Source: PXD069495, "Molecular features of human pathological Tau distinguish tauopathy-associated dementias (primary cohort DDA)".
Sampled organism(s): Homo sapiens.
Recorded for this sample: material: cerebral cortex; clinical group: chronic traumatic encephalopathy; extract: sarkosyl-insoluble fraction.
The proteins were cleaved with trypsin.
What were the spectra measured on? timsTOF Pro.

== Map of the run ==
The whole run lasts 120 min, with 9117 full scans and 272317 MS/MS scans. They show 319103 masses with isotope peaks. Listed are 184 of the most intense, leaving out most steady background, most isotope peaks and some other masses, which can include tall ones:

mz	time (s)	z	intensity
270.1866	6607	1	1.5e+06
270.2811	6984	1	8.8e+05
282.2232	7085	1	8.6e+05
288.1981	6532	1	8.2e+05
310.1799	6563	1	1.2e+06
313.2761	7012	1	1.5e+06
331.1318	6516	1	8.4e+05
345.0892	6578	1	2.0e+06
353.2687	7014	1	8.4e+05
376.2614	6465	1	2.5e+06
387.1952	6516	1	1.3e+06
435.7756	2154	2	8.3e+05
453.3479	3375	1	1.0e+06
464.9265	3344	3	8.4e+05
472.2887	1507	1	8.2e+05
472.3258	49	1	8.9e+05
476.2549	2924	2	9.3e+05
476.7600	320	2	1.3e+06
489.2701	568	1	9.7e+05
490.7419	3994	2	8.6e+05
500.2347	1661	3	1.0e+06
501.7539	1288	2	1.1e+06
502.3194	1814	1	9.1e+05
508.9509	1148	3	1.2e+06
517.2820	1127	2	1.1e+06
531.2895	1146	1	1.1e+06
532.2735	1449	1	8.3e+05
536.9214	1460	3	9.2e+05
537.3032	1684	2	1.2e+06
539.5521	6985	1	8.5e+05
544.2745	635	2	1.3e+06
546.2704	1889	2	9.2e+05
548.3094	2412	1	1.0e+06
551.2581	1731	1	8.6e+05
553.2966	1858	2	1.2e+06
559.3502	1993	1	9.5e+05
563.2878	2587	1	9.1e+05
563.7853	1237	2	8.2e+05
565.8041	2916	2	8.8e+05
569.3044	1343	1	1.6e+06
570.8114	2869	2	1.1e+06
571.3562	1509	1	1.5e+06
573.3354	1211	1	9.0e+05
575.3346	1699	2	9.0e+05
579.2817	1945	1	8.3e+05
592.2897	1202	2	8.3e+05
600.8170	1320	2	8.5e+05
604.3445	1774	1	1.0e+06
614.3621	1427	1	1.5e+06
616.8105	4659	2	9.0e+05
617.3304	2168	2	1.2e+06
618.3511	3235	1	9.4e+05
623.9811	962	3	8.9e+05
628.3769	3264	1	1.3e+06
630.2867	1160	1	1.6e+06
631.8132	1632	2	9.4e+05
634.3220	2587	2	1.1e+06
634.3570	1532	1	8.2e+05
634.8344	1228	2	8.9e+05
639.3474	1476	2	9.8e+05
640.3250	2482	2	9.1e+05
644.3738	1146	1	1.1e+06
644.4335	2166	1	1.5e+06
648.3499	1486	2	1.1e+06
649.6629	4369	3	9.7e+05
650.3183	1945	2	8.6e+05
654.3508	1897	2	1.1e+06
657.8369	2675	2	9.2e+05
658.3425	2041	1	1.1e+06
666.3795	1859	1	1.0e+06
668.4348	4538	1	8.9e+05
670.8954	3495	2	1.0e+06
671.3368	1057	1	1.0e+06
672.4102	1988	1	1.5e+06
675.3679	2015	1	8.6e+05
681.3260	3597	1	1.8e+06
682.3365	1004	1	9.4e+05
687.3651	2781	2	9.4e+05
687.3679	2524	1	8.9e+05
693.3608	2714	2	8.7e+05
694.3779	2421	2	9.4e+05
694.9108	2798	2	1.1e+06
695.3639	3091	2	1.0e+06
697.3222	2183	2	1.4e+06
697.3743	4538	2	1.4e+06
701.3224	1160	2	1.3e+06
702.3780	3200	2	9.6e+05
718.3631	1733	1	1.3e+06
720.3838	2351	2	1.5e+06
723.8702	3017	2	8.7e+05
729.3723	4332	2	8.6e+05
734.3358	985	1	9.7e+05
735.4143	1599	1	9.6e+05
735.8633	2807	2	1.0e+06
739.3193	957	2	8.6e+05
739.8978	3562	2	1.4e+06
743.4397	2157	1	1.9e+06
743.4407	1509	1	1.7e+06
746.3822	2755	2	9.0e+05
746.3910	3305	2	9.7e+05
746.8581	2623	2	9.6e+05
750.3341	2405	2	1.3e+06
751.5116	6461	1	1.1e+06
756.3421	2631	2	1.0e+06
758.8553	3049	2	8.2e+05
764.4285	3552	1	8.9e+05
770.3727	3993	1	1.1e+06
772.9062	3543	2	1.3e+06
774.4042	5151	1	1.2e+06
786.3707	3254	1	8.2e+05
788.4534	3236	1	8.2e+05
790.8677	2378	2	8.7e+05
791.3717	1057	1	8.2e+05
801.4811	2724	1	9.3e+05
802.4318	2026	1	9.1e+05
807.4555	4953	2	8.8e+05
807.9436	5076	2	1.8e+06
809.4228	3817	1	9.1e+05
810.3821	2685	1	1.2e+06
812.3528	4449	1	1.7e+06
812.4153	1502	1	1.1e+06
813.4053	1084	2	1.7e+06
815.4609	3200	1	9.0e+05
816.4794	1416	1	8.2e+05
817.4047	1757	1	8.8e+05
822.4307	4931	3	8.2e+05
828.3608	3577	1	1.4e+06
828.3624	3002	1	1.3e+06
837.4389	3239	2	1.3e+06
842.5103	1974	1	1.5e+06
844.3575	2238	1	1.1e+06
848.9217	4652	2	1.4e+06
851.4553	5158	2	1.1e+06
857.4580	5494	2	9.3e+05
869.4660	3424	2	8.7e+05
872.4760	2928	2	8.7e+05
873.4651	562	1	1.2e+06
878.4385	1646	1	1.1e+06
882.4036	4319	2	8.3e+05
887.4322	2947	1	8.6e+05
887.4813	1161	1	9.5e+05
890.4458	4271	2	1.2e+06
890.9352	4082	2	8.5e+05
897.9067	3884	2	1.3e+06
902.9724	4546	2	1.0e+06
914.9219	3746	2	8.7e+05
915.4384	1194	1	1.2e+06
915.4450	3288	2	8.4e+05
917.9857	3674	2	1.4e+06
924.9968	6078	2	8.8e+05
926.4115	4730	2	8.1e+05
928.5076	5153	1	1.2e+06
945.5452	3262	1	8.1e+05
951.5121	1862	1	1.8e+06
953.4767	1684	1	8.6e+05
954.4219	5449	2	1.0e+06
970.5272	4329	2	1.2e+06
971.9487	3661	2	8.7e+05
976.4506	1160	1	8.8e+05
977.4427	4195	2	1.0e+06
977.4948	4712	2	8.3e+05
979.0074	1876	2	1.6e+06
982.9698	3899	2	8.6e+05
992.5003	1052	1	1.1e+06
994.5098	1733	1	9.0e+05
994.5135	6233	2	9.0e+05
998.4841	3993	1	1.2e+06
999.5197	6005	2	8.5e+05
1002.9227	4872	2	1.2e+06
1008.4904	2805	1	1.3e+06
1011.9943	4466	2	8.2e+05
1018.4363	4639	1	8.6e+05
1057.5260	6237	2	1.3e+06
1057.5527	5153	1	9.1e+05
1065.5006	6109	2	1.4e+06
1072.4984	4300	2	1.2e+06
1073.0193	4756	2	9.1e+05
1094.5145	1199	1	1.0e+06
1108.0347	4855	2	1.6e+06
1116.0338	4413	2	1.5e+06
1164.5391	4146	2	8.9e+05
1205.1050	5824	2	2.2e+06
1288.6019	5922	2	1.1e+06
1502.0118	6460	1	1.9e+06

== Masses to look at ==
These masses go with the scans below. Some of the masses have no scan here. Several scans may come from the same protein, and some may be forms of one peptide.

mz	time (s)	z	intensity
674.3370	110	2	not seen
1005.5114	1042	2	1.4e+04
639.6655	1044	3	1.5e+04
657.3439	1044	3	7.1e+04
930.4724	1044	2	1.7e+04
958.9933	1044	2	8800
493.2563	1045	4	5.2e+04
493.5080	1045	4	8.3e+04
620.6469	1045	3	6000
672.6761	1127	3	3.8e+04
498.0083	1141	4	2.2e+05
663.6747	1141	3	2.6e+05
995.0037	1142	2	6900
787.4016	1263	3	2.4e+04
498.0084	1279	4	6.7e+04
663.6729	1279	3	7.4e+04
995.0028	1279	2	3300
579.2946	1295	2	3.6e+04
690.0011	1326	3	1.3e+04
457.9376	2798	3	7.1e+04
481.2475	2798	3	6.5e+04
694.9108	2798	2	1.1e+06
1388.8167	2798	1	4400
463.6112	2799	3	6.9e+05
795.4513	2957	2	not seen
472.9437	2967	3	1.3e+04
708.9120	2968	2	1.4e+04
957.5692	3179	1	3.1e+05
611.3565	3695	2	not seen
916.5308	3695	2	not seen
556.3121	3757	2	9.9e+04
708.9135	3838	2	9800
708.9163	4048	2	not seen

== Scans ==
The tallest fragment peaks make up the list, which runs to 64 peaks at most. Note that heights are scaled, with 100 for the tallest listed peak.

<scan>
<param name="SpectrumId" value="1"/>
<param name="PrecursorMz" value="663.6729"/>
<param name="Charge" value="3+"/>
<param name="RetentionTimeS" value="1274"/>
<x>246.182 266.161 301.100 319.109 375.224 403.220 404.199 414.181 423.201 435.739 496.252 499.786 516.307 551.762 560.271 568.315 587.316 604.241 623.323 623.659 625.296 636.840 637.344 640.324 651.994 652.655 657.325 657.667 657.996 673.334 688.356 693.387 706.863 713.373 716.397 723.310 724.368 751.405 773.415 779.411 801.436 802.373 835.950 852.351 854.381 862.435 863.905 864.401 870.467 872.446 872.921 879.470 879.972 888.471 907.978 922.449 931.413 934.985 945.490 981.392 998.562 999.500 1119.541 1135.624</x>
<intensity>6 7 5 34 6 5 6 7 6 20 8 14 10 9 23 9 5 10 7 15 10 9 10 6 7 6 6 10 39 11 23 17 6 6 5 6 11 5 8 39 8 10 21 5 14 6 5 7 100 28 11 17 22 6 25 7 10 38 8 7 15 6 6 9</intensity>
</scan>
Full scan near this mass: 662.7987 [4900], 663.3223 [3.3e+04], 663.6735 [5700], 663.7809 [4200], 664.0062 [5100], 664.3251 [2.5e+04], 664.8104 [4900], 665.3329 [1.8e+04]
Best match: C(+71.04)GSLGN(+0.98)IHHKPGGGQVEVK (98%)
From: Microtubule-associated protein tau (MAPT, P10636)
Assigned peaks: y2 = 246.182 | internal HK = 266.161 | b3-H2O = 301.100 | b3 = 319.109 | y3 = 375.224 | internal HHK = 403.220 | b4-H2O = 414.181 | internal GN(+0.98)IH = 423.201 | y9++ = 435.739 | internal PGGGQV = 496.252 | y10++ = 499.786 | internal IHHK = 516.307 | b10-NH3++ = 551.762 | b10++ = 560.271 | y11++ = 568.315 | b6 = 604.241 | y12++ = 636.840 | y12++ iso1 = 637.344 | p-H2O+++ = 657.667 | p-NH3+++ = 657.996 | y13++ = 693.387 | y7 = 716.397 | y8 = 773.415 | y15++ = 779.411 | y16++ = 835.950 | b8 = 854.381 | b17-NH3++ = 863.905 | b17-NH3++ iso1 = 864.401 | y9 = 870.467 | y17++ = 879.470 | y17++ iso1 = 879.972 | y18++ = 907.978 | y10 = 998.562 | b10 = 1119.541 | y11 = 1135.624

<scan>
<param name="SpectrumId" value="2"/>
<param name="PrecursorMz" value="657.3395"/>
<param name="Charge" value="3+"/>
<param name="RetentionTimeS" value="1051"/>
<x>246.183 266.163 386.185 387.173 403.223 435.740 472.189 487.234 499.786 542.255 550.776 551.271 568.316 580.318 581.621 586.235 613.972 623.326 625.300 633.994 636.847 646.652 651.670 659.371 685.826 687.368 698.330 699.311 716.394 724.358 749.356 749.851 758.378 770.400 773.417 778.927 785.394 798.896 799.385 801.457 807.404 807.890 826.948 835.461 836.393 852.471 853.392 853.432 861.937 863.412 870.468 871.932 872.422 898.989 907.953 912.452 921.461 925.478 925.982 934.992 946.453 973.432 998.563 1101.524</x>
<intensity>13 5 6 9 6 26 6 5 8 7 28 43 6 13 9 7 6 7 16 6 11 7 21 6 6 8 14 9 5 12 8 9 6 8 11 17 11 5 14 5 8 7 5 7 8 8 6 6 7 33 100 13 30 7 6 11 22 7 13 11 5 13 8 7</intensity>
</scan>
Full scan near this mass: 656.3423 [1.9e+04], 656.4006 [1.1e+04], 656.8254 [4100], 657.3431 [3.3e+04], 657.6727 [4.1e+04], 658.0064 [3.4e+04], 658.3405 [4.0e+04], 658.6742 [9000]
Compared with scan 1, the neutral mass is about 19.00 Da lighter. The peaks in common include scan 1's y7, y8, y9, y9++, y10, y10++, y11++ and y12++. Moved by the same mass, divided by the ion's charge: scan 1's b10++ to 550.776.
Best match: C(+71.04)GS(-18.01)LGNIHHKPGGGQVEVK (85%)
From: Microtubule-associated protein tau (MAPT, P10636)
Assigned peaks: y2 = 246.183 | internal HK = 266.163 | internal HHK = 403.223 | y9++ = 435.740 | y10++ = 499.786 | b10++ = 550.776 | y11++ = 568.316 | y17+++ = 580.318 | y12++ = 636.847 | p-NH3+++ = 651.670 | y6 = 659.371 | b7 = 698.330 | y7 = 716.394 | y15-NH3++ = 770.400 | y8 = 773.417 | y15++ = 778.927 | y16-NH3++ = 826.948 | y16++ = 835.461 | y9 = 870.468 | b18++ = 912.452 | y10 = 998.563

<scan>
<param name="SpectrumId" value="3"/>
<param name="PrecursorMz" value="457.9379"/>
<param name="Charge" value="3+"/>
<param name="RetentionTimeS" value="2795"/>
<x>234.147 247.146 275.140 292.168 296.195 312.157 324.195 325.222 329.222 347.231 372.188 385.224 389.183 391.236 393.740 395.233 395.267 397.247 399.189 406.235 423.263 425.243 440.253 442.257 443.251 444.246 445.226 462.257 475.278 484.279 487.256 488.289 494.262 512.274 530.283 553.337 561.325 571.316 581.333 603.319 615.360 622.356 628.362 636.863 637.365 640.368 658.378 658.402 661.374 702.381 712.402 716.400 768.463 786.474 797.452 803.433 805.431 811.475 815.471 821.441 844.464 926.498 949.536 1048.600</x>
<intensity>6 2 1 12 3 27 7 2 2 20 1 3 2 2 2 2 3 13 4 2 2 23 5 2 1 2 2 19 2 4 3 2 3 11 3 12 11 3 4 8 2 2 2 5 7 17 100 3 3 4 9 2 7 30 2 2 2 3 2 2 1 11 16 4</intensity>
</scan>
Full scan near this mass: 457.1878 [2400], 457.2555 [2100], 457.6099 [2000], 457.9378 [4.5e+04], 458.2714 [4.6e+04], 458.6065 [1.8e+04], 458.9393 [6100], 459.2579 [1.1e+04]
Best match: VQ(-17.03)IVYKPVDLSK (75%)
From: Microtubule-associated protein tau (MAPT, P10636), if the peptide is right
Assigned peaks: y2 = 234.147 | internal YK = 292.168 | a3 = 296.195 | internal PVD = 312.157 | b3 = 324.195 | internal KPV = 325.222 | y3-H2O = 329.222 | y3 = 347.231 | y7-NH3++ = 385.224 | internal VYK = 391.236 | y7++ = 393.740 | a4 = 395.267 | b7++ = 406.235 | b4 = 423.263 | internal PVDL = 425.243 | internal KPVD = 440.253 | y4-H2O = 444.246 | y4-NH3 = 445.226 | y4 = 462.257 | y8++ = 475.278 | internal Q(-17.03)IVY = 487.256 | internal VYKP = 488.289 | internal PVDLS = 512.274 | y5 = 561.325 | y11-NH3++ = 628.362 | y11++ = 636.863 | y11++ iso1 = 637.365 | y6-H2O = 640.368 | y6 = 658.378 | y7-H2O = 768.463 | y7 = 786.474 | b7 = 811.475 | y8 = 949.536 | y9 = 1048.600

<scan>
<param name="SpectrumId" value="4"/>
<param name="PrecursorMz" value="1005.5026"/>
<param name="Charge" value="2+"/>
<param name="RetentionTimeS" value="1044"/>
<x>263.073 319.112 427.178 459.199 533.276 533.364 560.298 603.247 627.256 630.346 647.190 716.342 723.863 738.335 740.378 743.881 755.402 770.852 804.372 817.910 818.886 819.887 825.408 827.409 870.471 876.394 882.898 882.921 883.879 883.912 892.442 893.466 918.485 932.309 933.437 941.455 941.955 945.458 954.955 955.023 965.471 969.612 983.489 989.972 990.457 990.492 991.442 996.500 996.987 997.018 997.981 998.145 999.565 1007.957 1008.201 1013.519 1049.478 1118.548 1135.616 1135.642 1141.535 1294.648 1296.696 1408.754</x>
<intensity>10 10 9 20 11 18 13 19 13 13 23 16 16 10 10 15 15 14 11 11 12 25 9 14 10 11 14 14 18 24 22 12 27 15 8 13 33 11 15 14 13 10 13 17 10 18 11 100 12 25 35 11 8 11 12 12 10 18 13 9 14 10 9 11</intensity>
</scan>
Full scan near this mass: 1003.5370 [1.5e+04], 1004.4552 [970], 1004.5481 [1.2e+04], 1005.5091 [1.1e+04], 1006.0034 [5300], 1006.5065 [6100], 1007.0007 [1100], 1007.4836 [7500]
Best match: C(+71.04)GSLGNIHHKPGGGQVEVK with a sodium ion in place of a proton (+21.982 Da) (unlocalised) (40%)
From: Microtubule-associated protein tau (MAPT, P10636), if the peptide is right
Assigned peaks: b3 = 319.112 | b6 = 603.247 | b7 = 716.342 | b17++ = 882.921 | y9 = 892.442 | y18++ = 918.485 | b9 = 990.457 | p-H2O++ = 996.500 | p-NH3++ = 996.987 | b10 = 1118.548 | y12 = 1294.648

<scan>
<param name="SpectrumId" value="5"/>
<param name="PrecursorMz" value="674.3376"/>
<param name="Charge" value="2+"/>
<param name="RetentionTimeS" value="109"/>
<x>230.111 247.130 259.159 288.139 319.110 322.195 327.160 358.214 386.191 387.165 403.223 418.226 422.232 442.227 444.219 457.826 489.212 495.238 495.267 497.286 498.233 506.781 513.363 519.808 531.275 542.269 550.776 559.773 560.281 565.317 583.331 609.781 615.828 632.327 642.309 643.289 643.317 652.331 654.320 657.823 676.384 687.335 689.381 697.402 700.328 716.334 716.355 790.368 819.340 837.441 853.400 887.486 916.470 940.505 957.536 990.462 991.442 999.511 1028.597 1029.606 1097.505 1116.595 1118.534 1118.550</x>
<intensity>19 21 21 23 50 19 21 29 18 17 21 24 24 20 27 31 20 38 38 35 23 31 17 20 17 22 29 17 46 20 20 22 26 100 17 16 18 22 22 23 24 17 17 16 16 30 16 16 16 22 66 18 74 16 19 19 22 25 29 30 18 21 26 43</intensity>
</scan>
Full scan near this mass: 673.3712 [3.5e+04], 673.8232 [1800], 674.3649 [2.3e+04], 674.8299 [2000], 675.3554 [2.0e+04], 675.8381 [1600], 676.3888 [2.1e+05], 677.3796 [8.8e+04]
Best match: C(+71.04)GSLGNIHHKPGG (99%)
From: Microtubule-associated protein tau (MAPT, P10636)
Assigned peaks: y3 = 230.111 | b3 = 319.110 | y4 = 358.214 | internal HHK = 403.223 | b5 = 489.212 | y5 = 495.267 | b10-H2O++ = 550.776 | b10++ = 559.773 | y6 = 632.327 | b7 = 716.334 | b8 = 853.400 | y9 = 916.470 | b9 = 990.462 | y11 = 1116.595 | b10 = 1118.550

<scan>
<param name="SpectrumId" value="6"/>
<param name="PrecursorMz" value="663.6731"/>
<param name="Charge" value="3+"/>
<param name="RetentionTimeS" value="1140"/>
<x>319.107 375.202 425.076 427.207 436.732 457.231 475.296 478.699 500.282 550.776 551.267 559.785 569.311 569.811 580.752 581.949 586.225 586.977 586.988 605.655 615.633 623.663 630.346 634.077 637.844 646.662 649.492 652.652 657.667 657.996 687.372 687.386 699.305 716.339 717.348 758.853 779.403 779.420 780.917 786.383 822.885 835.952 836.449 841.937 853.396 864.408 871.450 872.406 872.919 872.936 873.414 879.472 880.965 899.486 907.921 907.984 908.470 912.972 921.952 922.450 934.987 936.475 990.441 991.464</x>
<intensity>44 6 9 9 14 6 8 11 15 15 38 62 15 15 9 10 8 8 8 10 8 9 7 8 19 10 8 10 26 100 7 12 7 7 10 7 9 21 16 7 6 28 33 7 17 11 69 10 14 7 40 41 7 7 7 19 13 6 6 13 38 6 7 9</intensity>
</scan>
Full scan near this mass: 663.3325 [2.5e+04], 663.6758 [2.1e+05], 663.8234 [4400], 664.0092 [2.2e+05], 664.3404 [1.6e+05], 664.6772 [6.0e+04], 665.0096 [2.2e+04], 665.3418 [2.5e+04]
Same precursor as scan 1, but 2 min earlier. A modification may sit on another residue here, which would move the fragments between the two sites. The peaks in common include scan 1's b3, y15++, y16++, y17++ and y18++.
Best match: C(+71.04)GSLGNIHHKPGGGQ(+0.98)VEVK (85%)
From: Microtubule-associated protein tau (MAPT, P10636)
Assigned peaks: b3 = 319.107 | b8++ = 427.207 | internal Q(+0.98)VEV = 457.231 | y10++ = 500.282 | b10-H2O++ = 550.776 | b10-NH3++ = 551.267 | b10++ = 559.785 | b6-NH3 = 586.225 | y18+++ = 605.655 | p-H2O+++ = 657.667 | p-NH3+++ = 657.996 | b7-NH3 = 699.305 | b7 = 716.339 | y15++ = 779.403 | y16++ = 835.952 | y16++ iso1 = 836.449 | b8 = 853.396 | y9 = 871.450 | b17++ = 872.406 | y17++ = 879.472 | y18++ = 907.984 | b18++ = 921.952 | b18++ iso1 = 922.450 | b9 = 990.441

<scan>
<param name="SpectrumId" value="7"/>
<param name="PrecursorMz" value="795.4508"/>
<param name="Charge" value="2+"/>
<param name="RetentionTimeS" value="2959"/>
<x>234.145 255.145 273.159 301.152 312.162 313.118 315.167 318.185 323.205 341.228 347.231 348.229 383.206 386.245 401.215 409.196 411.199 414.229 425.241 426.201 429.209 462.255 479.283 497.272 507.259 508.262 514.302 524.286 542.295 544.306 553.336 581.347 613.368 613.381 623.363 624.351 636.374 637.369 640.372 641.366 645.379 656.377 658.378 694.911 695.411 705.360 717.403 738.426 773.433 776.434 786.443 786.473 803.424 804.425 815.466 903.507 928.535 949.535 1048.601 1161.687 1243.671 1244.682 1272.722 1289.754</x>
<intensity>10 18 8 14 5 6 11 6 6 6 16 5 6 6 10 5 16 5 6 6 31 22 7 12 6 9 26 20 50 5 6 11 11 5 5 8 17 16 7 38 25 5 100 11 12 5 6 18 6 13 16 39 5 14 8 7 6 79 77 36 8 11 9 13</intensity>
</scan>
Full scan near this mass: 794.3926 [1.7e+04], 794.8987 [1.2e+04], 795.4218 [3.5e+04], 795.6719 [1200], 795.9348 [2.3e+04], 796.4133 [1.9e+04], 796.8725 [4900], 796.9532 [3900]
Best match: GGSVQIVYKPVDLSK (99%)
From: Microtubule-associated protein tau (MAPT, P10636)
Assigned peaks: y2 = 234.145 | b4 = 301.152 | internal SVQ = 315.167 | y3 = 347.231 | a5 = 401.215 | b5-H2O = 411.199 | internal PVDL = 425.241 | b5 = 429.209 | y4 = 462.255 | a6 = 514.302 | b6-H2O = 524.286 | b6 = 542.295 | y10++ = 581.347 | a7 = 613.368 | y11-H2O++ = 636.374 | y6-H2O = 640.372 | b7 = 641.366 | y11++ = 645.379 | y6 = 658.378 | y12++ = 694.911 | y12++ iso1 = 695.411 | y13++ = 738.426 | a8 = 776.434 | p-H2O++ = 786.443 | y7 = 786.473 | b8 = 804.425 | y8 = 949.535 | y9 = 1048.601 | y10 = 1161.687 | b12 = 1243.671 | b12 iso1 = 1244.682 | y11-NH3 = 1272.722 | y11 = 1289.754

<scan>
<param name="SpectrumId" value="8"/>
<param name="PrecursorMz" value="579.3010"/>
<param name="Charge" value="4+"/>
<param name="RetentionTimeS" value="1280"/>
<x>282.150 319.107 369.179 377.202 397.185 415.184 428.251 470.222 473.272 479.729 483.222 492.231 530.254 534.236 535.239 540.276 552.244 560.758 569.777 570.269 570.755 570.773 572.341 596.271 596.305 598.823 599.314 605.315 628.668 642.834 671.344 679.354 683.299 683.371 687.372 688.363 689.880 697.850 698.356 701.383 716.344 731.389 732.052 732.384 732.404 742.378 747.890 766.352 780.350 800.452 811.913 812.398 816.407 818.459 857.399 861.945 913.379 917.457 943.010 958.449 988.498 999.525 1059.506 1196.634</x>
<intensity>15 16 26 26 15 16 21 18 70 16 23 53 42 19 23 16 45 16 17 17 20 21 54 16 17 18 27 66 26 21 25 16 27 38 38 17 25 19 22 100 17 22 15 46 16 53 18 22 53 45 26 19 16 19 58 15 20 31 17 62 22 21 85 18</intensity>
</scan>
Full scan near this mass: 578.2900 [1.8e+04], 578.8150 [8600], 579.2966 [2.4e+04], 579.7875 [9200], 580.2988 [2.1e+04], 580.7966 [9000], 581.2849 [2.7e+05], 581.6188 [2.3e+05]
Best match: C(+71.04)GSLGNIHHKPGGGQVEVKS(-18.01)EK (20%); or C(+71.04)GSLGNIHHKPGGGQVEVKSE(-18.01)K (15%)
The fragments leave the site open.
From: Microtubule-associated protein tau (MAPT, P10636), if the peptide is right
Assigned peaks for the first candidate: b3 = 319.107 | internal PGGGQ = 397.185 | y4 = 473.272 | y5 = 572.341 | y12++ = 598.823 | y6-H2O = 683.371 | y6 = 701.383 | b7 = 716.344 | y14++ = 731.389 | y7 = 800.452 | y12 = 1196.634

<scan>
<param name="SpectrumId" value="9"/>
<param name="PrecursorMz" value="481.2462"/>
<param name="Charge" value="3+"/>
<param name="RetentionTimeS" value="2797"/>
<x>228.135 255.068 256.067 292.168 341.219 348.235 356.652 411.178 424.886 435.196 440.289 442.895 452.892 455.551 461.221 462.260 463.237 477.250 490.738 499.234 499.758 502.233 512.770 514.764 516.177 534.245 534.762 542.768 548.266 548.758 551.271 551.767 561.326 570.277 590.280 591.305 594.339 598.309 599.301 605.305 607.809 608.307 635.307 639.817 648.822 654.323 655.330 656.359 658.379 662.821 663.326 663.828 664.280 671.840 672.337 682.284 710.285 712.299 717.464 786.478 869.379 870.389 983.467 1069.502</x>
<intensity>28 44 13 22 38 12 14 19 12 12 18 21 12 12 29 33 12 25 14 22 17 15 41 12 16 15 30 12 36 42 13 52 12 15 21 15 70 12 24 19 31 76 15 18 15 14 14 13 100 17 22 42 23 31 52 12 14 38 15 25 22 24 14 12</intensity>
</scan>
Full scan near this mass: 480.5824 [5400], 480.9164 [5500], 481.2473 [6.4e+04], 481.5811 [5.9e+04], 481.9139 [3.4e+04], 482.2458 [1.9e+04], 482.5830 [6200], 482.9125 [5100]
Best match: unknown

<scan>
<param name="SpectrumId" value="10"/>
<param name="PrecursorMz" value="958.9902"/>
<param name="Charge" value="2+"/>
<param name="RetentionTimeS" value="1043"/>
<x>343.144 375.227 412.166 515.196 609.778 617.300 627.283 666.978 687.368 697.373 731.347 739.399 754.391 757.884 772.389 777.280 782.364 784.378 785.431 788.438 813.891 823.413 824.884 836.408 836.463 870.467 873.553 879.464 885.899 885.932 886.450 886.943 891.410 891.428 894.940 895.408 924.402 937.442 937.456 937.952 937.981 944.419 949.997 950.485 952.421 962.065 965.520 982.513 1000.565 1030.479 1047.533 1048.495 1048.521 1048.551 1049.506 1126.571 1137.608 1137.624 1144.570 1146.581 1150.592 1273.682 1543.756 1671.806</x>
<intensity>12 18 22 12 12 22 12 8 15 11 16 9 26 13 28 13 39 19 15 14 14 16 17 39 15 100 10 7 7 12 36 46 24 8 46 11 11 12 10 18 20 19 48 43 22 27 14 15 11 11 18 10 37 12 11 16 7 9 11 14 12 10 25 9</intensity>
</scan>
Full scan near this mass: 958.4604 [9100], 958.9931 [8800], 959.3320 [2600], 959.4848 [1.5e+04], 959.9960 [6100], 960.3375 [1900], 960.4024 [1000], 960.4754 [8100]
Relative to scan 1, the neutral mass is about 72.03 Da lighter. The peaks in common include scan 1's y3 and y9. Moved by the same mass: scan 1's b8 to 782.364, b10 to 1047.533.
Best match: CGSLGNIHHKPGGGQVEVK (65%)
From: Microtubule-associated protein tau (MAPT, P10636), if the peptide is right
Assigned peaks: b4-H2O = 343.144 | y3 = 375.227 | b6-NH3 = 515.196 | b7-H2O = 627.283 | b8 = 782.364 | b17++ = 836.408 | y9 = 870.467 | b18++ = 885.932 | p-H2O++ = 949.997 | p-NH3++ = 950.485 | b10-NH3 = 1030.479 | b10 = 1047.533 | b11-H2O = 1126.571 | b11 = 1144.570 | b17 = 1671.806

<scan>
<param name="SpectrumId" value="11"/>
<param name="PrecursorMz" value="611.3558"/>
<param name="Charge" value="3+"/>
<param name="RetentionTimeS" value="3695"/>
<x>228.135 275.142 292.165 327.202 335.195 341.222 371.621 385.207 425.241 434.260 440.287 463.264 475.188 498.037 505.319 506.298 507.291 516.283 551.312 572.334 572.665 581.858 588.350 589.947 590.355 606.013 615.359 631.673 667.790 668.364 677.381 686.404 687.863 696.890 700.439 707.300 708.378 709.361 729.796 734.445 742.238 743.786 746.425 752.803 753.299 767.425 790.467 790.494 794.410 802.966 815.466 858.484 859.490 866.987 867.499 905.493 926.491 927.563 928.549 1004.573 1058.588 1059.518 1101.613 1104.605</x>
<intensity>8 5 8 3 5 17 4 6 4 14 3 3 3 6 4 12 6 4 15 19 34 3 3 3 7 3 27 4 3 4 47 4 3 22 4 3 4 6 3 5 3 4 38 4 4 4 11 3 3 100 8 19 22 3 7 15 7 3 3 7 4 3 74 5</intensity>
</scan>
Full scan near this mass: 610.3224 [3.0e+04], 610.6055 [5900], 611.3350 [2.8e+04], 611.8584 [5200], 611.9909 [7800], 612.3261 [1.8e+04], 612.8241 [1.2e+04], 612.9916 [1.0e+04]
Best match: VQIVYKPVDLSK(+27.99)VTSK (70%); or VQIVYKPVDLS(+27.99)KVTSK (15%)
The fragments leave the site open.
From: Microtubule-associated protein tau (MAPT, P10636)
Assigned peaks for the first candidate: b2 = 228.135 | internal YK = 292.165 | y3 = 335.195 | b3 = 341.222 | internal PVDL = 425.241 | y4 = 434.260 | b4 = 440.287 | y10++ = 551.312 | y5-H2O = 572.334 | y5 = 590.355 | y11++ = 615.359 | internal PVDLSK(+27.99) = 668.364 | y6 = 677.381 | y12++ = 696.890 | y13++ = 746.425 | y7 = 790.467 | y14++ = 802.966 | y15-NH3++ = 858.484 | y15++ = 866.987 | y8 = 905.493 | b8 = 927.563 | y9 = 1004.573 | y10 = 1101.613

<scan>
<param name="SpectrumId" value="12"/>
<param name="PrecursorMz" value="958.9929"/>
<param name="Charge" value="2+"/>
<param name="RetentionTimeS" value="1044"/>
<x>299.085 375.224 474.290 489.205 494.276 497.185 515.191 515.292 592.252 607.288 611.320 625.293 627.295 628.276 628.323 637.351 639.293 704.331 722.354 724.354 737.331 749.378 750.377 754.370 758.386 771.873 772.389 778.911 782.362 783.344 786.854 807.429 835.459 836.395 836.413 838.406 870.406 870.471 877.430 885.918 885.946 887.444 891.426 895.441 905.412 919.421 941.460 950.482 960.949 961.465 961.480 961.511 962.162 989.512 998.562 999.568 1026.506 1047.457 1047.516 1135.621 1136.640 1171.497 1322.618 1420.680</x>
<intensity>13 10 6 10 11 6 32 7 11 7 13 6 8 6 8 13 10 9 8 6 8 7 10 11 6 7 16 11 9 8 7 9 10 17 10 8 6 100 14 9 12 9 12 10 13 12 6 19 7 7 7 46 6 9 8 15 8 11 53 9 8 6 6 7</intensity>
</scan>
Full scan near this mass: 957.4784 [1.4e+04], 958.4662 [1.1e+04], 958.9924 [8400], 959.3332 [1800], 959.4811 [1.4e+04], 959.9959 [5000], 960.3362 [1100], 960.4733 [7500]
Compared with scan 2, this peptide measures about 53.03 Da lighter. The peaks in common include that scan's y9, y10, y15++ and y16++. Shifted by that mass, divided by the ion's charge: scan 2's b18++ to 885.946.
Best match: CGSLGNIHHKPGGGQVEVK (99%)
From: Microtubule-associated protein tau (MAPT, P10636)
Assigned peaks: y3 = 375.224 | y4 = 474.290 | b6-NH3 = 515.191 | b7-H2O = 627.295 | b7-NH3 = 628.276 | y12-NH3++ = 628.323 | b15++ = 722.354 | a8 = 754.370 | b16++ = 771.873 | y15++ = 778.911 | b8 = 782.362 | y16++ = 835.459 | b17++ = 836.413 | y9 = 870.471 | b18-NH3++ = 877.430 | b18++ = 885.946 | a9 = 891.426 | b9 = 919.421 | p-NH3++ = 950.482 | y10 = 998.562 | b10 = 1047.516 | y11 = 1135.621

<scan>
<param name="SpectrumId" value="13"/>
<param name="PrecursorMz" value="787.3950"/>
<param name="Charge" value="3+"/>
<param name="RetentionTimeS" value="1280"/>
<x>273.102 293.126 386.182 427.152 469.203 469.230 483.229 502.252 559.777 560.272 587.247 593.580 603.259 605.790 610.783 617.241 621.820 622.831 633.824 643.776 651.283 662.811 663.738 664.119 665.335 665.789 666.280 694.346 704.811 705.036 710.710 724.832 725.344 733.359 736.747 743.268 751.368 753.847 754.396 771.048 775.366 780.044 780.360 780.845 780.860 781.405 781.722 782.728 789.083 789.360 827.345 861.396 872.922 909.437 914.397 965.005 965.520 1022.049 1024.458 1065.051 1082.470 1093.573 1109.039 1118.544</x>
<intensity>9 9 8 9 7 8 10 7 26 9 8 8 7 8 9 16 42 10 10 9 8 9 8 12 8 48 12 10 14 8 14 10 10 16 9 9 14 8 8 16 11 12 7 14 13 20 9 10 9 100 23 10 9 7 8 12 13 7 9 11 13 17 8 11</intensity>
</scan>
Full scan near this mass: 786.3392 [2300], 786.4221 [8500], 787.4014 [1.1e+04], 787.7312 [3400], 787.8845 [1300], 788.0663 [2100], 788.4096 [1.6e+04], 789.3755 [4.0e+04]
Best match: C(+71.04)GSLGNIHHKPGGGQVEVKS(+27.99)EK (30%)
From: Microtubule-associated protein tau (MAPT, P10636), if the peptide is right
Assigned peaks: y4-NH3 = 502.252 | b10++ = 559.777 | b6 = 603.259 | y12++ = 621.820 | b13++ = 665.335 | y14++ = 754.396 | p-H2O+++ = 781.405 | p-NH3+++ = 781.722 | y18++ = 965.005 | y20++ = 1065.051 | y21++ = 1093.573 | b10 = 1118.544

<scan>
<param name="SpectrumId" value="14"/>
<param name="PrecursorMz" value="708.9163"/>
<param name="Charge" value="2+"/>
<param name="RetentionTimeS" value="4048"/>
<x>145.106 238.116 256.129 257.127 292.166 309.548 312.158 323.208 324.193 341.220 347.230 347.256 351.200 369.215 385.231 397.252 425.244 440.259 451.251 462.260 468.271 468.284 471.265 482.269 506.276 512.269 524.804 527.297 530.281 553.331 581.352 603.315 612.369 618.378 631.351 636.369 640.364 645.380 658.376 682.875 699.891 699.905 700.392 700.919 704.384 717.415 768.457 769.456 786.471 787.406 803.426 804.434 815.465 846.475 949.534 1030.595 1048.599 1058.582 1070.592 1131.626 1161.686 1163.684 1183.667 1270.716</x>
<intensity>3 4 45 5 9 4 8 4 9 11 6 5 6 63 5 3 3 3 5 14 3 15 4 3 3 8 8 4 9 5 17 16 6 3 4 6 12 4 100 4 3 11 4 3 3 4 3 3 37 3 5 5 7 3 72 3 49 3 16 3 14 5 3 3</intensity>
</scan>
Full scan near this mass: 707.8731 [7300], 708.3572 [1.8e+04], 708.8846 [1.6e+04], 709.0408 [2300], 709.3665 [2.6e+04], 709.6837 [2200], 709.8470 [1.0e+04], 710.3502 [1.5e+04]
Against scan 7, this peptide measures about 173.07 Da lighter. Shared peaks include that scan's y4, y6, y7, y8, y9, y10, y10++ and y11++. Shifted by that mass: that scan's b8 to 631.351 (b5 here), b12 to 1070.592 (b9 here).
Best match: (+27.99)-VQIVYKPVDLSK (85%)
From: Microtubule-associated protein tau (MAPT, P10636)
Assigned peaks: b2-H2O = 238.116 | b2 = 256.129 | internal YK = 292.166 | internal PVD = 312.158 | a3 = 341.220 | y3 = 347.230 | b3-H2O = 351.200 | b3 = 369.215 | y7-NH3++ = 385.231 | b4-NH3 = 451.251 | y4 = 462.260 | b4 = 468.284 | y9++ = 524.804 | y10++ = 581.352 | b5 = 631.351 | y11-H2O++ = 636.369 | y6-H2O = 640.364 | y11++ = 645.380 | y6 = 658.376 | p-H2O++ = 699.905 | p-NH3++ = 700.392 | y7-H2O = 768.457 | y7-NH3 = 769.456 | y7 = 786.471 | y8 = 949.534 | y9-H2O = 1030.595 | y9 = 1048.599 | b9 = 1070.592 | y10 = 1161.686 | b10 = 1183.667 | b11 = 1270.716

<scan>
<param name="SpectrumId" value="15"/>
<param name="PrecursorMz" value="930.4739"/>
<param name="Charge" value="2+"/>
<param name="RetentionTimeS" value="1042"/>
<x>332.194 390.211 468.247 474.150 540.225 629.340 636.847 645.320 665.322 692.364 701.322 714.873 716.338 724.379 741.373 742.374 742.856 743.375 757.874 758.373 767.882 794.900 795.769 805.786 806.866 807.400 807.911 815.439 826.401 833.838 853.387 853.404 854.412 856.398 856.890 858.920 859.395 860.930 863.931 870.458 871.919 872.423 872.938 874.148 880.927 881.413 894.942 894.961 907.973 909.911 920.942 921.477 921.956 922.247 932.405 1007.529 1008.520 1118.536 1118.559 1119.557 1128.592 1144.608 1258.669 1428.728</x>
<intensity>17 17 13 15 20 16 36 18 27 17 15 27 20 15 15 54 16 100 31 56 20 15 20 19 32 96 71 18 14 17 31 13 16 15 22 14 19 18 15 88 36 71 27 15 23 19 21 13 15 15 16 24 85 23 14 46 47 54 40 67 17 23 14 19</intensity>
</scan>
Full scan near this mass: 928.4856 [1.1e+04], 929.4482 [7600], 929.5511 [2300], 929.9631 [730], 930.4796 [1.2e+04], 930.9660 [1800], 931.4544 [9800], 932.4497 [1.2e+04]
Against scan 5, this peptide measures about 512.27 Da heavier. The peaks in common include scan 5's b7, b8 and b10. Moved by the same mass: scan 5's y3 to 742.374 (y8 here), y5 to 1007.529 (y10 here), y6 to 1144.608 (y11 here), y9 to 1428.728 (y14 here).
Best match: C(+71.04)GSLGNIHHKPGGGQVEV (99%)
From: Microtubule-associated protein tau (MAPT, P10636)
Assigned peaks: y12++ = 629.340 | y7 = 645.320 | b13++ = 665.322 | y14++ = 714.873 | b7 = 716.338 | y8 = 742.374 | b15++ = 757.874 | b15++ iso1 = 758.373 | b16++ = 807.400 | b8 = 853.404 | y9 = 870.458 | b17++ = 871.919 | b17++ iso1 = 872.423 | p-NH3++ = 921.956 | y10 = 1007.529 | b10 = 1118.559 | y11 = 1144.608 | y14 = 1428.728

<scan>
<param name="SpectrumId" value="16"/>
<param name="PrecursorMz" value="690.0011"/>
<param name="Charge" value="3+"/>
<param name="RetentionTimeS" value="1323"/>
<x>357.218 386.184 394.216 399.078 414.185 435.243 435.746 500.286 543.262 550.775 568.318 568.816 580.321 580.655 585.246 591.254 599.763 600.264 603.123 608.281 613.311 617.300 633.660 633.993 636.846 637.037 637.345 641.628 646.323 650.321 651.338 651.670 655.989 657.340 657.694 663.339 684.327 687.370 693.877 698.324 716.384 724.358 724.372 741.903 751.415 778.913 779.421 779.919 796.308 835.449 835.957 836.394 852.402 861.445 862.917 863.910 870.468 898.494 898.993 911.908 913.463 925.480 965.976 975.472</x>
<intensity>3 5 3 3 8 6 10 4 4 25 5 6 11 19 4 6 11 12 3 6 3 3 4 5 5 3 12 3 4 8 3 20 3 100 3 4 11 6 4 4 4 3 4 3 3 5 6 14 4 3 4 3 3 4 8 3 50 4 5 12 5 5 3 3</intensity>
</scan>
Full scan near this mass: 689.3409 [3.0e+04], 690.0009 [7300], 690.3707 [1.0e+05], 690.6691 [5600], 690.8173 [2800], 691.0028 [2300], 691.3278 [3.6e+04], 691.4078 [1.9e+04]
Compared with scan 12, the neutral mass is about 151.01 Da heavier. Shared peaks include that scan's y9, y15++ and y16++. Moved by the same mass, divided by the ion's charge: that scan's b17++ to 911.908.
Best match: C(+71.04)GS(+79.97)LGNIHHKPGGGQVEVK (95%)
From: Microtubule-associated protein tau (MAPT, P10636)
Assigned peaks: y3-H2O = 357.218 | b3 = 399.078 | b4-H3PO4 = 414.185 | y9++ = 435.746 | b10-H3PO4++ = 550.775 | y11++ = 568.318 | y11++ iso1 = 568.816 | b6-H3PO4 = 585.246 | b10-NH3++ = 591.254 | b10++ = 599.763 | b10++ iso1 = 600.264 | y12++ = 636.846 | p-H3PO4+++ = 657.340 | p-NH3+++ = 684.327 | b7-H3PO4 = 698.324 | y7 = 716.384 | y14-NH3++ = 741.903 | y15++ = 778.913 | y15++ iso1 = 779.421 | b7 = 796.308 | y16++ = 835.449 | y16++ iso1 = 835.957 | b17-H3PO4++ = 862.917 | y9 = 870.468 | y18-H3PO4++ = 898.494 | y18-H3PO4++ iso1 = 898.993 | b17++ = 911.908

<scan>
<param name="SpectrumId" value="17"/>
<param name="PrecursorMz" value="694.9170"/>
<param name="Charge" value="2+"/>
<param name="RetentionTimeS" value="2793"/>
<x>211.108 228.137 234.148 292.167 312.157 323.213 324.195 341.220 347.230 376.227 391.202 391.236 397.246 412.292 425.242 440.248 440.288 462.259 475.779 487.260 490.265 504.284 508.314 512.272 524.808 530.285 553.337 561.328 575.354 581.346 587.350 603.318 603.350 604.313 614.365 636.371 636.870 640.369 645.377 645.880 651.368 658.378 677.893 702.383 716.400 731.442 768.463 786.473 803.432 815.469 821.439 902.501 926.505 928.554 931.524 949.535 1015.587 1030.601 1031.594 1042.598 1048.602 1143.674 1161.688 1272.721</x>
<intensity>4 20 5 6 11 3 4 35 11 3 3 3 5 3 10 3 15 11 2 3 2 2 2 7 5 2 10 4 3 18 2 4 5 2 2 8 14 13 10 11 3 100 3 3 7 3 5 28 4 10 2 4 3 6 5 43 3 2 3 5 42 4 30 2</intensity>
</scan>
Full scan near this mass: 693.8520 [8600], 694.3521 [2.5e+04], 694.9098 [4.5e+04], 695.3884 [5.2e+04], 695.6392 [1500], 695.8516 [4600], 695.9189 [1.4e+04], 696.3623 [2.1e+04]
Against scan 14, this peptide measures about 28.00 Da lighter. Shared peaks include scan 14's y6, y7, y8, y9, y9++, y10, y10++ and y11++. Shifted by that mass: scan 14's b2 to 228.137, b3 to 341.220, b4 to 440.288, b5 to 603.350, b9 to 1042.598.
Best match: VQIVYKPVDLSK (99%)
From: Microtubule-associated protein tau (MAPT, P10636)
Assigned peaks: b2-NH3 = 211.108 | b2 = 228.137 | y2 = 234.148 | internal YK = 292.167 | internal PVD = 312.157 | b3-H2O = 323.213 | b3-NH3 = 324.195 | b3 = 341.220 | y3 = 347.230 | internal IVY = 376.227 | internal VYK = 391.236 | a4 = 412.292 | internal PVDL = 425.242 | internal KPVD = 440.248 | b4 = 440.288 | y4 = 462.259 | internal QIVY = 504.284 | internal PVDLS = 512.272 | y9++ = 524.808 | y5 = 561.328 | a5 = 575.354 | y10++ = 581.346 | b5 = 603.350 | y11-H2O++ = 636.371 | y11-NH3++ = 636.870 | y6-H2O = 640.369 | y11++ = 645.377 | y11++ iso1 = 645.880 | y6 = 658.378 | b6 = 731.442 | y7-H2O = 768.463 | y7 = 786.473 | y8-H2O = 931.524 | y8 = 949.535 | y9-H2O = 1030.601 | y9-NH3 = 1031.594 | b9 = 1042.598 | y9 = 1048.602 | y10-H2O = 1143.674 | y10 = 1161.688 | y11-NH3 = 1272.721

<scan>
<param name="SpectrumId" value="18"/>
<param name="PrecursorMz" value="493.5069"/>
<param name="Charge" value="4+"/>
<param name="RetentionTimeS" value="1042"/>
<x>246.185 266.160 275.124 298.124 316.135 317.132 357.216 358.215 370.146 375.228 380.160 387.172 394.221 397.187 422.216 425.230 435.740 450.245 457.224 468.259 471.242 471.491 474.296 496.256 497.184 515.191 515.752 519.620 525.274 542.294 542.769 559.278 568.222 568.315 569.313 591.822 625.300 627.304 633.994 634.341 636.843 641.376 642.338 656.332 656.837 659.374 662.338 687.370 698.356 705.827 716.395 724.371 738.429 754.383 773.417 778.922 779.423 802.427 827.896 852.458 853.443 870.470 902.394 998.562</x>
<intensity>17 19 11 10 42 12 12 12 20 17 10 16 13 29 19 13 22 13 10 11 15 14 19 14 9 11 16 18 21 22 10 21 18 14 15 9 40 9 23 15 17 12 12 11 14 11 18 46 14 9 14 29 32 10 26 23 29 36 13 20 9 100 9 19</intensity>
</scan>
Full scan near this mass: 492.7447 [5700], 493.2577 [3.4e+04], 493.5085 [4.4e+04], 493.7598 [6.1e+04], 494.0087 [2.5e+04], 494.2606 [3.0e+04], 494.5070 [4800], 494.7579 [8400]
Best match: unassigned

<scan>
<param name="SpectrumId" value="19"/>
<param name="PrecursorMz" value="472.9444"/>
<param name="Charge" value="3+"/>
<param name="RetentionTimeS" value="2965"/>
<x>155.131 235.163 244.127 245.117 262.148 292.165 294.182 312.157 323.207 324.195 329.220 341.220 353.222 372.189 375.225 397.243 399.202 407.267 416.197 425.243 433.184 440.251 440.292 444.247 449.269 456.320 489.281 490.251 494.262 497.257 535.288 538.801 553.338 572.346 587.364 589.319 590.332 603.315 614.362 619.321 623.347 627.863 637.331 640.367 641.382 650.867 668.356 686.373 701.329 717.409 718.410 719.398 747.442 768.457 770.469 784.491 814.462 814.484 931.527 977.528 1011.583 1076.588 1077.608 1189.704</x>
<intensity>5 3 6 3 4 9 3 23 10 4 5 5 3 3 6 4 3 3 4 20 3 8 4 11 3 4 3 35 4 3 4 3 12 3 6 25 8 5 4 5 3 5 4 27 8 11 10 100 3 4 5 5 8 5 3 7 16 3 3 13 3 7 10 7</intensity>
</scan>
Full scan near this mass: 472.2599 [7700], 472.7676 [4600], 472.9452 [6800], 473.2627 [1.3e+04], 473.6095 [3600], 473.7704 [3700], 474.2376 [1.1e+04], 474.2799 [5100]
Against scan 17, this peptide measures about 27.99 Da heavier. Shared peaks include that scan's b3 and b4. Moved by the same mass: that scan's y3 to 375.225, y4 to 490.251, y5 to 589.319, y6 to 686.373, y7 to 814.462.
Best match: VQIVYKPVDLS(+27.99)K (90%)
From: Microtubule-associated protein tau (MAPT, P10636)
Assigned peaks: y2-H2O = 244.127 | y2-NH3 = 245.117 | internal YK = 292.165 | internal PVD = 312.157 | b3-H2O = 323.207 | b3-NH3 = 324.195 | b3 = 341.220 | y3 = 375.225 | internal PVDL = 425.243 | internal KPVD = 440.251 | b4 = 440.292 | y4 = 490.251 | y9++ = 538.801 | y5 = 589.319 | y11-NH3++ = 650.867 | y6-H2O = 668.356 | y6 = 686.373 | y7 = 814.462 | y8 = 977.528 | y9 = 1076.588 | y10 = 1189.704

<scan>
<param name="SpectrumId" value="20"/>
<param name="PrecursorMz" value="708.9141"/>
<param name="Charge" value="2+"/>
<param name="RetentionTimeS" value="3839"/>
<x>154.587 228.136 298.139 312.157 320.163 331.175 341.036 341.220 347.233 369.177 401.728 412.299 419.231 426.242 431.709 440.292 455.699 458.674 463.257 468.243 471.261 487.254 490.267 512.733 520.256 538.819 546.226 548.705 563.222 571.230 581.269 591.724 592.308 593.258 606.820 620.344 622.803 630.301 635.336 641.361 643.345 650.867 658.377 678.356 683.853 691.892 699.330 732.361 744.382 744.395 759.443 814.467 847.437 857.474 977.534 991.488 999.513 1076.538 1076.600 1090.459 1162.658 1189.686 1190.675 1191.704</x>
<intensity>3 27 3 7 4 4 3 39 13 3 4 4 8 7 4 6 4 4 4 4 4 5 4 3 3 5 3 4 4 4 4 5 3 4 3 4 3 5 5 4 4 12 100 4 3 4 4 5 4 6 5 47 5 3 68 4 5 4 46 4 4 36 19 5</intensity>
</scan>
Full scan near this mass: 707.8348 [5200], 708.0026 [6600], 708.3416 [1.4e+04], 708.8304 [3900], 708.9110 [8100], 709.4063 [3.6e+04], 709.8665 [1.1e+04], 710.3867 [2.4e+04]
Same neutral mass as scan 19, in a different charge state, but 15 min later. A modification may sit on another residue here, which would move the fragments between the two sites. Shared peaks include that scan's b3, b4, y7, y8, y9 and y10.
Best match: VQIVYK(+27.99)PVDLSK (90%)
From: Microtubule-associated protein tau (MAPT, P10636)
Assigned peaks: b2 = 228.136 | internal PVD = 312.157 | internal YK(+27.99) = 320.163 | b3 = 341.220 | y3 = 347.233 | internal VYK(+27.99) = 419.231 | b4 = 440.292 | y6-NH3 = 641.361 | y11-NH3++ = 650.867 | y6 = 658.377 | b6 = 759.443 | y7 = 814.467 | y8 = 977.534 | y9 = 1076.600 | y10 = 1189.686

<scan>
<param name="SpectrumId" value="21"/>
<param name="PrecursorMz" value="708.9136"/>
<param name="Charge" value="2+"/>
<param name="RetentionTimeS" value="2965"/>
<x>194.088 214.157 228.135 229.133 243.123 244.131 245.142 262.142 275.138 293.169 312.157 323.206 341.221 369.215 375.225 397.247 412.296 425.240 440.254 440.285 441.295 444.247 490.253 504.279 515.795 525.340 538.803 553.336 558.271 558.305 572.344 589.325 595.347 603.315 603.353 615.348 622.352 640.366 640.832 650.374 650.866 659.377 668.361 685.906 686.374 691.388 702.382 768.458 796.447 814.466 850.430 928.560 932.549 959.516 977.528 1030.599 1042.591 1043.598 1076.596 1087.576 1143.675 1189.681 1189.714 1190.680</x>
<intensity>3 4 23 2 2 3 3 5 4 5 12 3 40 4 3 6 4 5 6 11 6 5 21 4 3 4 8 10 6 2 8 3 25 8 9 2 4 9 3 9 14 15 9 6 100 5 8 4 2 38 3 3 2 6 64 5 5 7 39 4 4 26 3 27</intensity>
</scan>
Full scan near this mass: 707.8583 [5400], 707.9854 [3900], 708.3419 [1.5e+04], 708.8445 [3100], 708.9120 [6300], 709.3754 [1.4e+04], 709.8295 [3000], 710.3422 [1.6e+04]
Same precursor as scan 20, but 15 min earlier. A modification may sit on another residue here, which would move the fragments between the two sites. The peaks in common include scan 20's b2, b3, b4, y7, y8, y9 and y10.
Best match: VQIVYKPVDLS(+27.99)K (90%)
From: Microtubule-associated protein tau (MAPT, P10636)
Assigned peaks: b2 = 228.135 | y2-H2O = 244.131 | y2 = 262.142 | internal PVD = 312.157 | b3-H2O = 323.206 | b3 = 341.221 | y3 = 375.225 | a4 = 412.296 | internal PVDL = 425.240 | internal KPVD = 440.254 | b4 = 440.285 | y4 = 490.253 | y9++ = 538.803 | y5 = 589.325 | y10++ = 595.347 | b5 = 603.353 | y11-H2O++ = 650.374 | y11-NH3++ = 650.866 | y11++ = 659.377 | y6-H2O = 668.361 | y6 = 686.374 | y7-H2O = 796.447 | y7 = 814.466 | y8-H2O = 959.516 | y8 = 977.528 | b9 = 1042.591 | b9 iso1 = 1043.598 | y9 = 1076.596 | y10 = 1189.681 | y10 iso1 = 1190.680

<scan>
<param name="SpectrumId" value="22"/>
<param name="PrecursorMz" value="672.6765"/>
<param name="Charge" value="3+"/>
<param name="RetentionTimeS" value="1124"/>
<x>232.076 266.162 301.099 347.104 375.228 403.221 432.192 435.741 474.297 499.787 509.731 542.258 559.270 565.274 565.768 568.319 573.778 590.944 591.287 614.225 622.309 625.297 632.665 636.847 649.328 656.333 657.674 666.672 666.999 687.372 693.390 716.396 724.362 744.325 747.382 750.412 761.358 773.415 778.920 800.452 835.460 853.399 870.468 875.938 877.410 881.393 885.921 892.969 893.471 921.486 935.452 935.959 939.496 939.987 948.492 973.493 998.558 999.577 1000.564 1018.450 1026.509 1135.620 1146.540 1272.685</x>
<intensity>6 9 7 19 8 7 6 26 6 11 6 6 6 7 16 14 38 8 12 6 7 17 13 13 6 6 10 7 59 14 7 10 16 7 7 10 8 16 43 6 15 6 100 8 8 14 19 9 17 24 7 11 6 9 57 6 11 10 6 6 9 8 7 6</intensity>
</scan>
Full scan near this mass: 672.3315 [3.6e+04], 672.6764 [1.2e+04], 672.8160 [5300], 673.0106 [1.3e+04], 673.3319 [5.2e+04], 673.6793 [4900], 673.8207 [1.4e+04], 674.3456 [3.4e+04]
Compared with scan 12, the neutral mass is about 99.04 Da heavier. The peaks in common include that scan's y3, y4, y9, y10, y11, y15++ and y16++. Moved by the same mass, divided by the ion's charge: scan 12's b8 to 881.393, b9 to 1018.450, b10 to 1146.540, b17++ to 885.921, b18++ to 935.452.
Best match: C(+71.04)GS(+27.99)LGNIHHKPGGGQVEVK (90%)
From: Microtubule-associated protein tau (MAPT, P10636)
Assigned peaks: b2 = 232.076 | internal HK = 266.162 | b3 = 347.104 | y3 = 375.228 | internal HHK = 403.221 | b8-H2O++ = 432.192 | y9++ = 435.741 | y4 = 474.297 | y10++ = 499.787 | b9++ = 509.731 | b10-NH3++ = 565.274 | y11++ = 568.319 | b10++ = 573.778 | b6-NH3 = 614.225 | b11++ = 622.309 | y12++ = 636.847 | p-H2O+++ = 666.672 | p-NH3+++ = 666.999 | y13++ = 693.390 | y7 = 716.396 | b7 = 744.325 | y14++ = 750.412 | y8 = 773.415 | y15++ = 778.920 | y16++ = 835.460 | a8 = 853.399 | y9 = 870.468 | b17-NH3++ = 877.410 | b8 = 881.393 | b17++ = 885.921 | y17++ = 892.969 | y17++ iso1 = 893.471 | y18++ = 921.486 | b18++ = 935.452 | b18++ iso1 = 935.959 | y10 = 998.558 | b9 = 1018.450 | y11 = 1135.620 | b10 = 1146.540 | y12 = 1272.685

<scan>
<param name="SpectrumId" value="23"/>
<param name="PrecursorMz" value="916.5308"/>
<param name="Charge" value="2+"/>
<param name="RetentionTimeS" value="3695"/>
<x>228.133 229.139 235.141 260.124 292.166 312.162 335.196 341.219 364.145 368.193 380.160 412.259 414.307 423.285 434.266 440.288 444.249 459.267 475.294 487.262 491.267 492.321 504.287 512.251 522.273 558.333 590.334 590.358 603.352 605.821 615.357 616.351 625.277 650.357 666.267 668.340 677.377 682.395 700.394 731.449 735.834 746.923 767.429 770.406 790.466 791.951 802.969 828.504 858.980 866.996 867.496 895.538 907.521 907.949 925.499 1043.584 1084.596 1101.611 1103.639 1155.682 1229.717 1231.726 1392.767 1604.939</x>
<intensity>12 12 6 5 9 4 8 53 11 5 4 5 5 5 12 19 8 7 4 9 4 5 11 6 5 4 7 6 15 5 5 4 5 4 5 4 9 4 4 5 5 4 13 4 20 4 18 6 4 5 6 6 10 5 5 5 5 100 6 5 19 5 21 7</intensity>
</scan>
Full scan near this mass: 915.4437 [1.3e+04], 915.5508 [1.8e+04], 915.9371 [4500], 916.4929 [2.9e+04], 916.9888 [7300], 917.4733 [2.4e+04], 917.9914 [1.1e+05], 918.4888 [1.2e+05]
Compared with scan 20, this peptide measures about 415.23 Da heavier. Recurring here: scan 20's b2, b3 and b4. Moved by the same mass: that scan's y7 to 1229.717 (y11 here), y8 to 1392.767 (y12 here), y10 to 1604.939 (y14 here).
Best match: VQIVYKPVDLSK(+27.99)VTSK (50%); or VQIVYKPVDLS(+27.99)KVTSK (35%)
The fragments leave the site open.
From: Microtubule-associated protein tau (MAPT, P10636)
Assigned peaks for the first candidate: b2 = 228.133 | internal YK = 292.166 | y3 = 335.196 | b3 = 341.219 | y4 = 434.266 | b4 = 440.288 | y8-H2O++ = 444.249 | internal QIVY = 504.287 | y5 = 590.358 | b5 = 603.352 | y11++ = 615.357 | y6 = 677.377 | b6 = 731.449 | y7 = 790.466 | y14++ = 802.969 | b7 = 828.504 | y15++ = 866.996 | y15++ iso1 = 867.496 | p-H2O++ = 907.521 | y10-NH3 = 1084.596 | y10 = 1101.611 | b10 = 1155.682 | y11 = 1229.717 | y12 = 1392.767 | y14 = 1604.939

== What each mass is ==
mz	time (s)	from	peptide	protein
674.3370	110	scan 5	C(+71.04)GSLGNIHHKPGG	MAPT
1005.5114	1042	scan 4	C(+71.04)GSLGNIHHKPGGGQVEVK with a sodium ion in place of a proton (+21.982 Da); the site is not settled (only a guess)	MAPT, if the peptide is right
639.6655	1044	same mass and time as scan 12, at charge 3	CGSLGNIHHKPGGGQVEVK	MAPT
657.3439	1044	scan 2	C(+71.04)GS(-18.01)LGNIHHKPGGGQVEVK	MAPT
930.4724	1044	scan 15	C(+71.04)GSLGNIHHKPGGGQVEV	MAPT
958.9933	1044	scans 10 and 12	CGSLGNIHHKPGGGQVEVK	MAPT
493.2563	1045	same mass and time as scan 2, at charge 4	C(+71.04)GS(-18.01)LGNIHHKPGGGQVEVK	MAPT
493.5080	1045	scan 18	unknown	-
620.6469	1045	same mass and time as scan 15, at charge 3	C(+71.04)GSLGNIHHKPGGGQVEV	MAPT
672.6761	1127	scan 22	C(+71.04)GS(+27.99)LGNIHHKPGGGQVEVK	MAPT
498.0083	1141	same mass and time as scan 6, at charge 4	C(+71.04)GSLGNIHHKPGGGQ(+0.98)VEVK	MAPT
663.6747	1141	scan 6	C(+71.04)GSLGNIHHKPGGGQ(+0.98)VEVK	MAPT
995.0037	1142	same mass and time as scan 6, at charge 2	C(+71.04)GSLGNIHHKPGGGQ(+0.98)VEVK	MAPT
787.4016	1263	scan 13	C(+71.04)GSLGNIHHKPGGGQVEVKS(+27.99)EK (only a guess)	MAPT, if the peptide is right
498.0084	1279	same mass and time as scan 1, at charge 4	C(+71.04)GSLGN(+0.98)IHHKPGGGQVEVK	MAPT
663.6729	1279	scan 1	C(+71.04)GSLGN(+0.98)IHHKPGGGQVEVK	MAPT
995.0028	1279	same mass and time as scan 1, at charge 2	C(+71.04)GSLGN(+0.98)IHHKPGGGQVEVK	MAPT
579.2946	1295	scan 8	C(+71.04)GSLGNIHHKPGGGQVEVKS(-18.01)EK (only a guess)	MAPT, if the peptide is right
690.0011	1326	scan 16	C(+71.04)GS(+79.97)LGNIHHKPGGGQVEVK	MAPT
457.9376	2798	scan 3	VQ(-17.03)IVYKPVDLSK (uncertain)	MAPT, if the peptide is right
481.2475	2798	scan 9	unknown	-
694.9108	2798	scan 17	VQIVYKPVDLSK	MAPT
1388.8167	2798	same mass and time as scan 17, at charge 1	VQIVYKPVDLSK	MAPT
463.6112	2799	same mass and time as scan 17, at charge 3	VQIVYKPVDLSK	MAPT
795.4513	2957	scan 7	GGSVQIVYKPVDLSK	MAPT
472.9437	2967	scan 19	VQIVYKPVDLS(+27.99)K	MAPT
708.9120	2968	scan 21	VQIVYKPVDLS(+27.99)K	MAPT
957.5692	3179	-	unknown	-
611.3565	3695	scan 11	VQIVYKPVDLSK(+27.99)VTSK (site uncertain)	MAPT
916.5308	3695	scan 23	VQIVYKPVDLSK(+27.99)VTSK (site uncertain)	MAPT
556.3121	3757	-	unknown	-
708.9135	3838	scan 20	VQIVYK(+27.99)PVDLSK	MAPT
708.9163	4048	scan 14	(+27.99)-VQIVYKPVDLSK	MAPT

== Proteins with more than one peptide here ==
- Scans 1, 2, 5, 6, 7, 11, 12, 14, 15, 16, 17, 19, 20, 21, 22 and 23: 6 peptides of Microtubule-associated protein tau (MAPT, P10636). These scans cover residues 620-657 of its 758 residues. Scans 3, 4, 8, 10 and 13 may belong here too.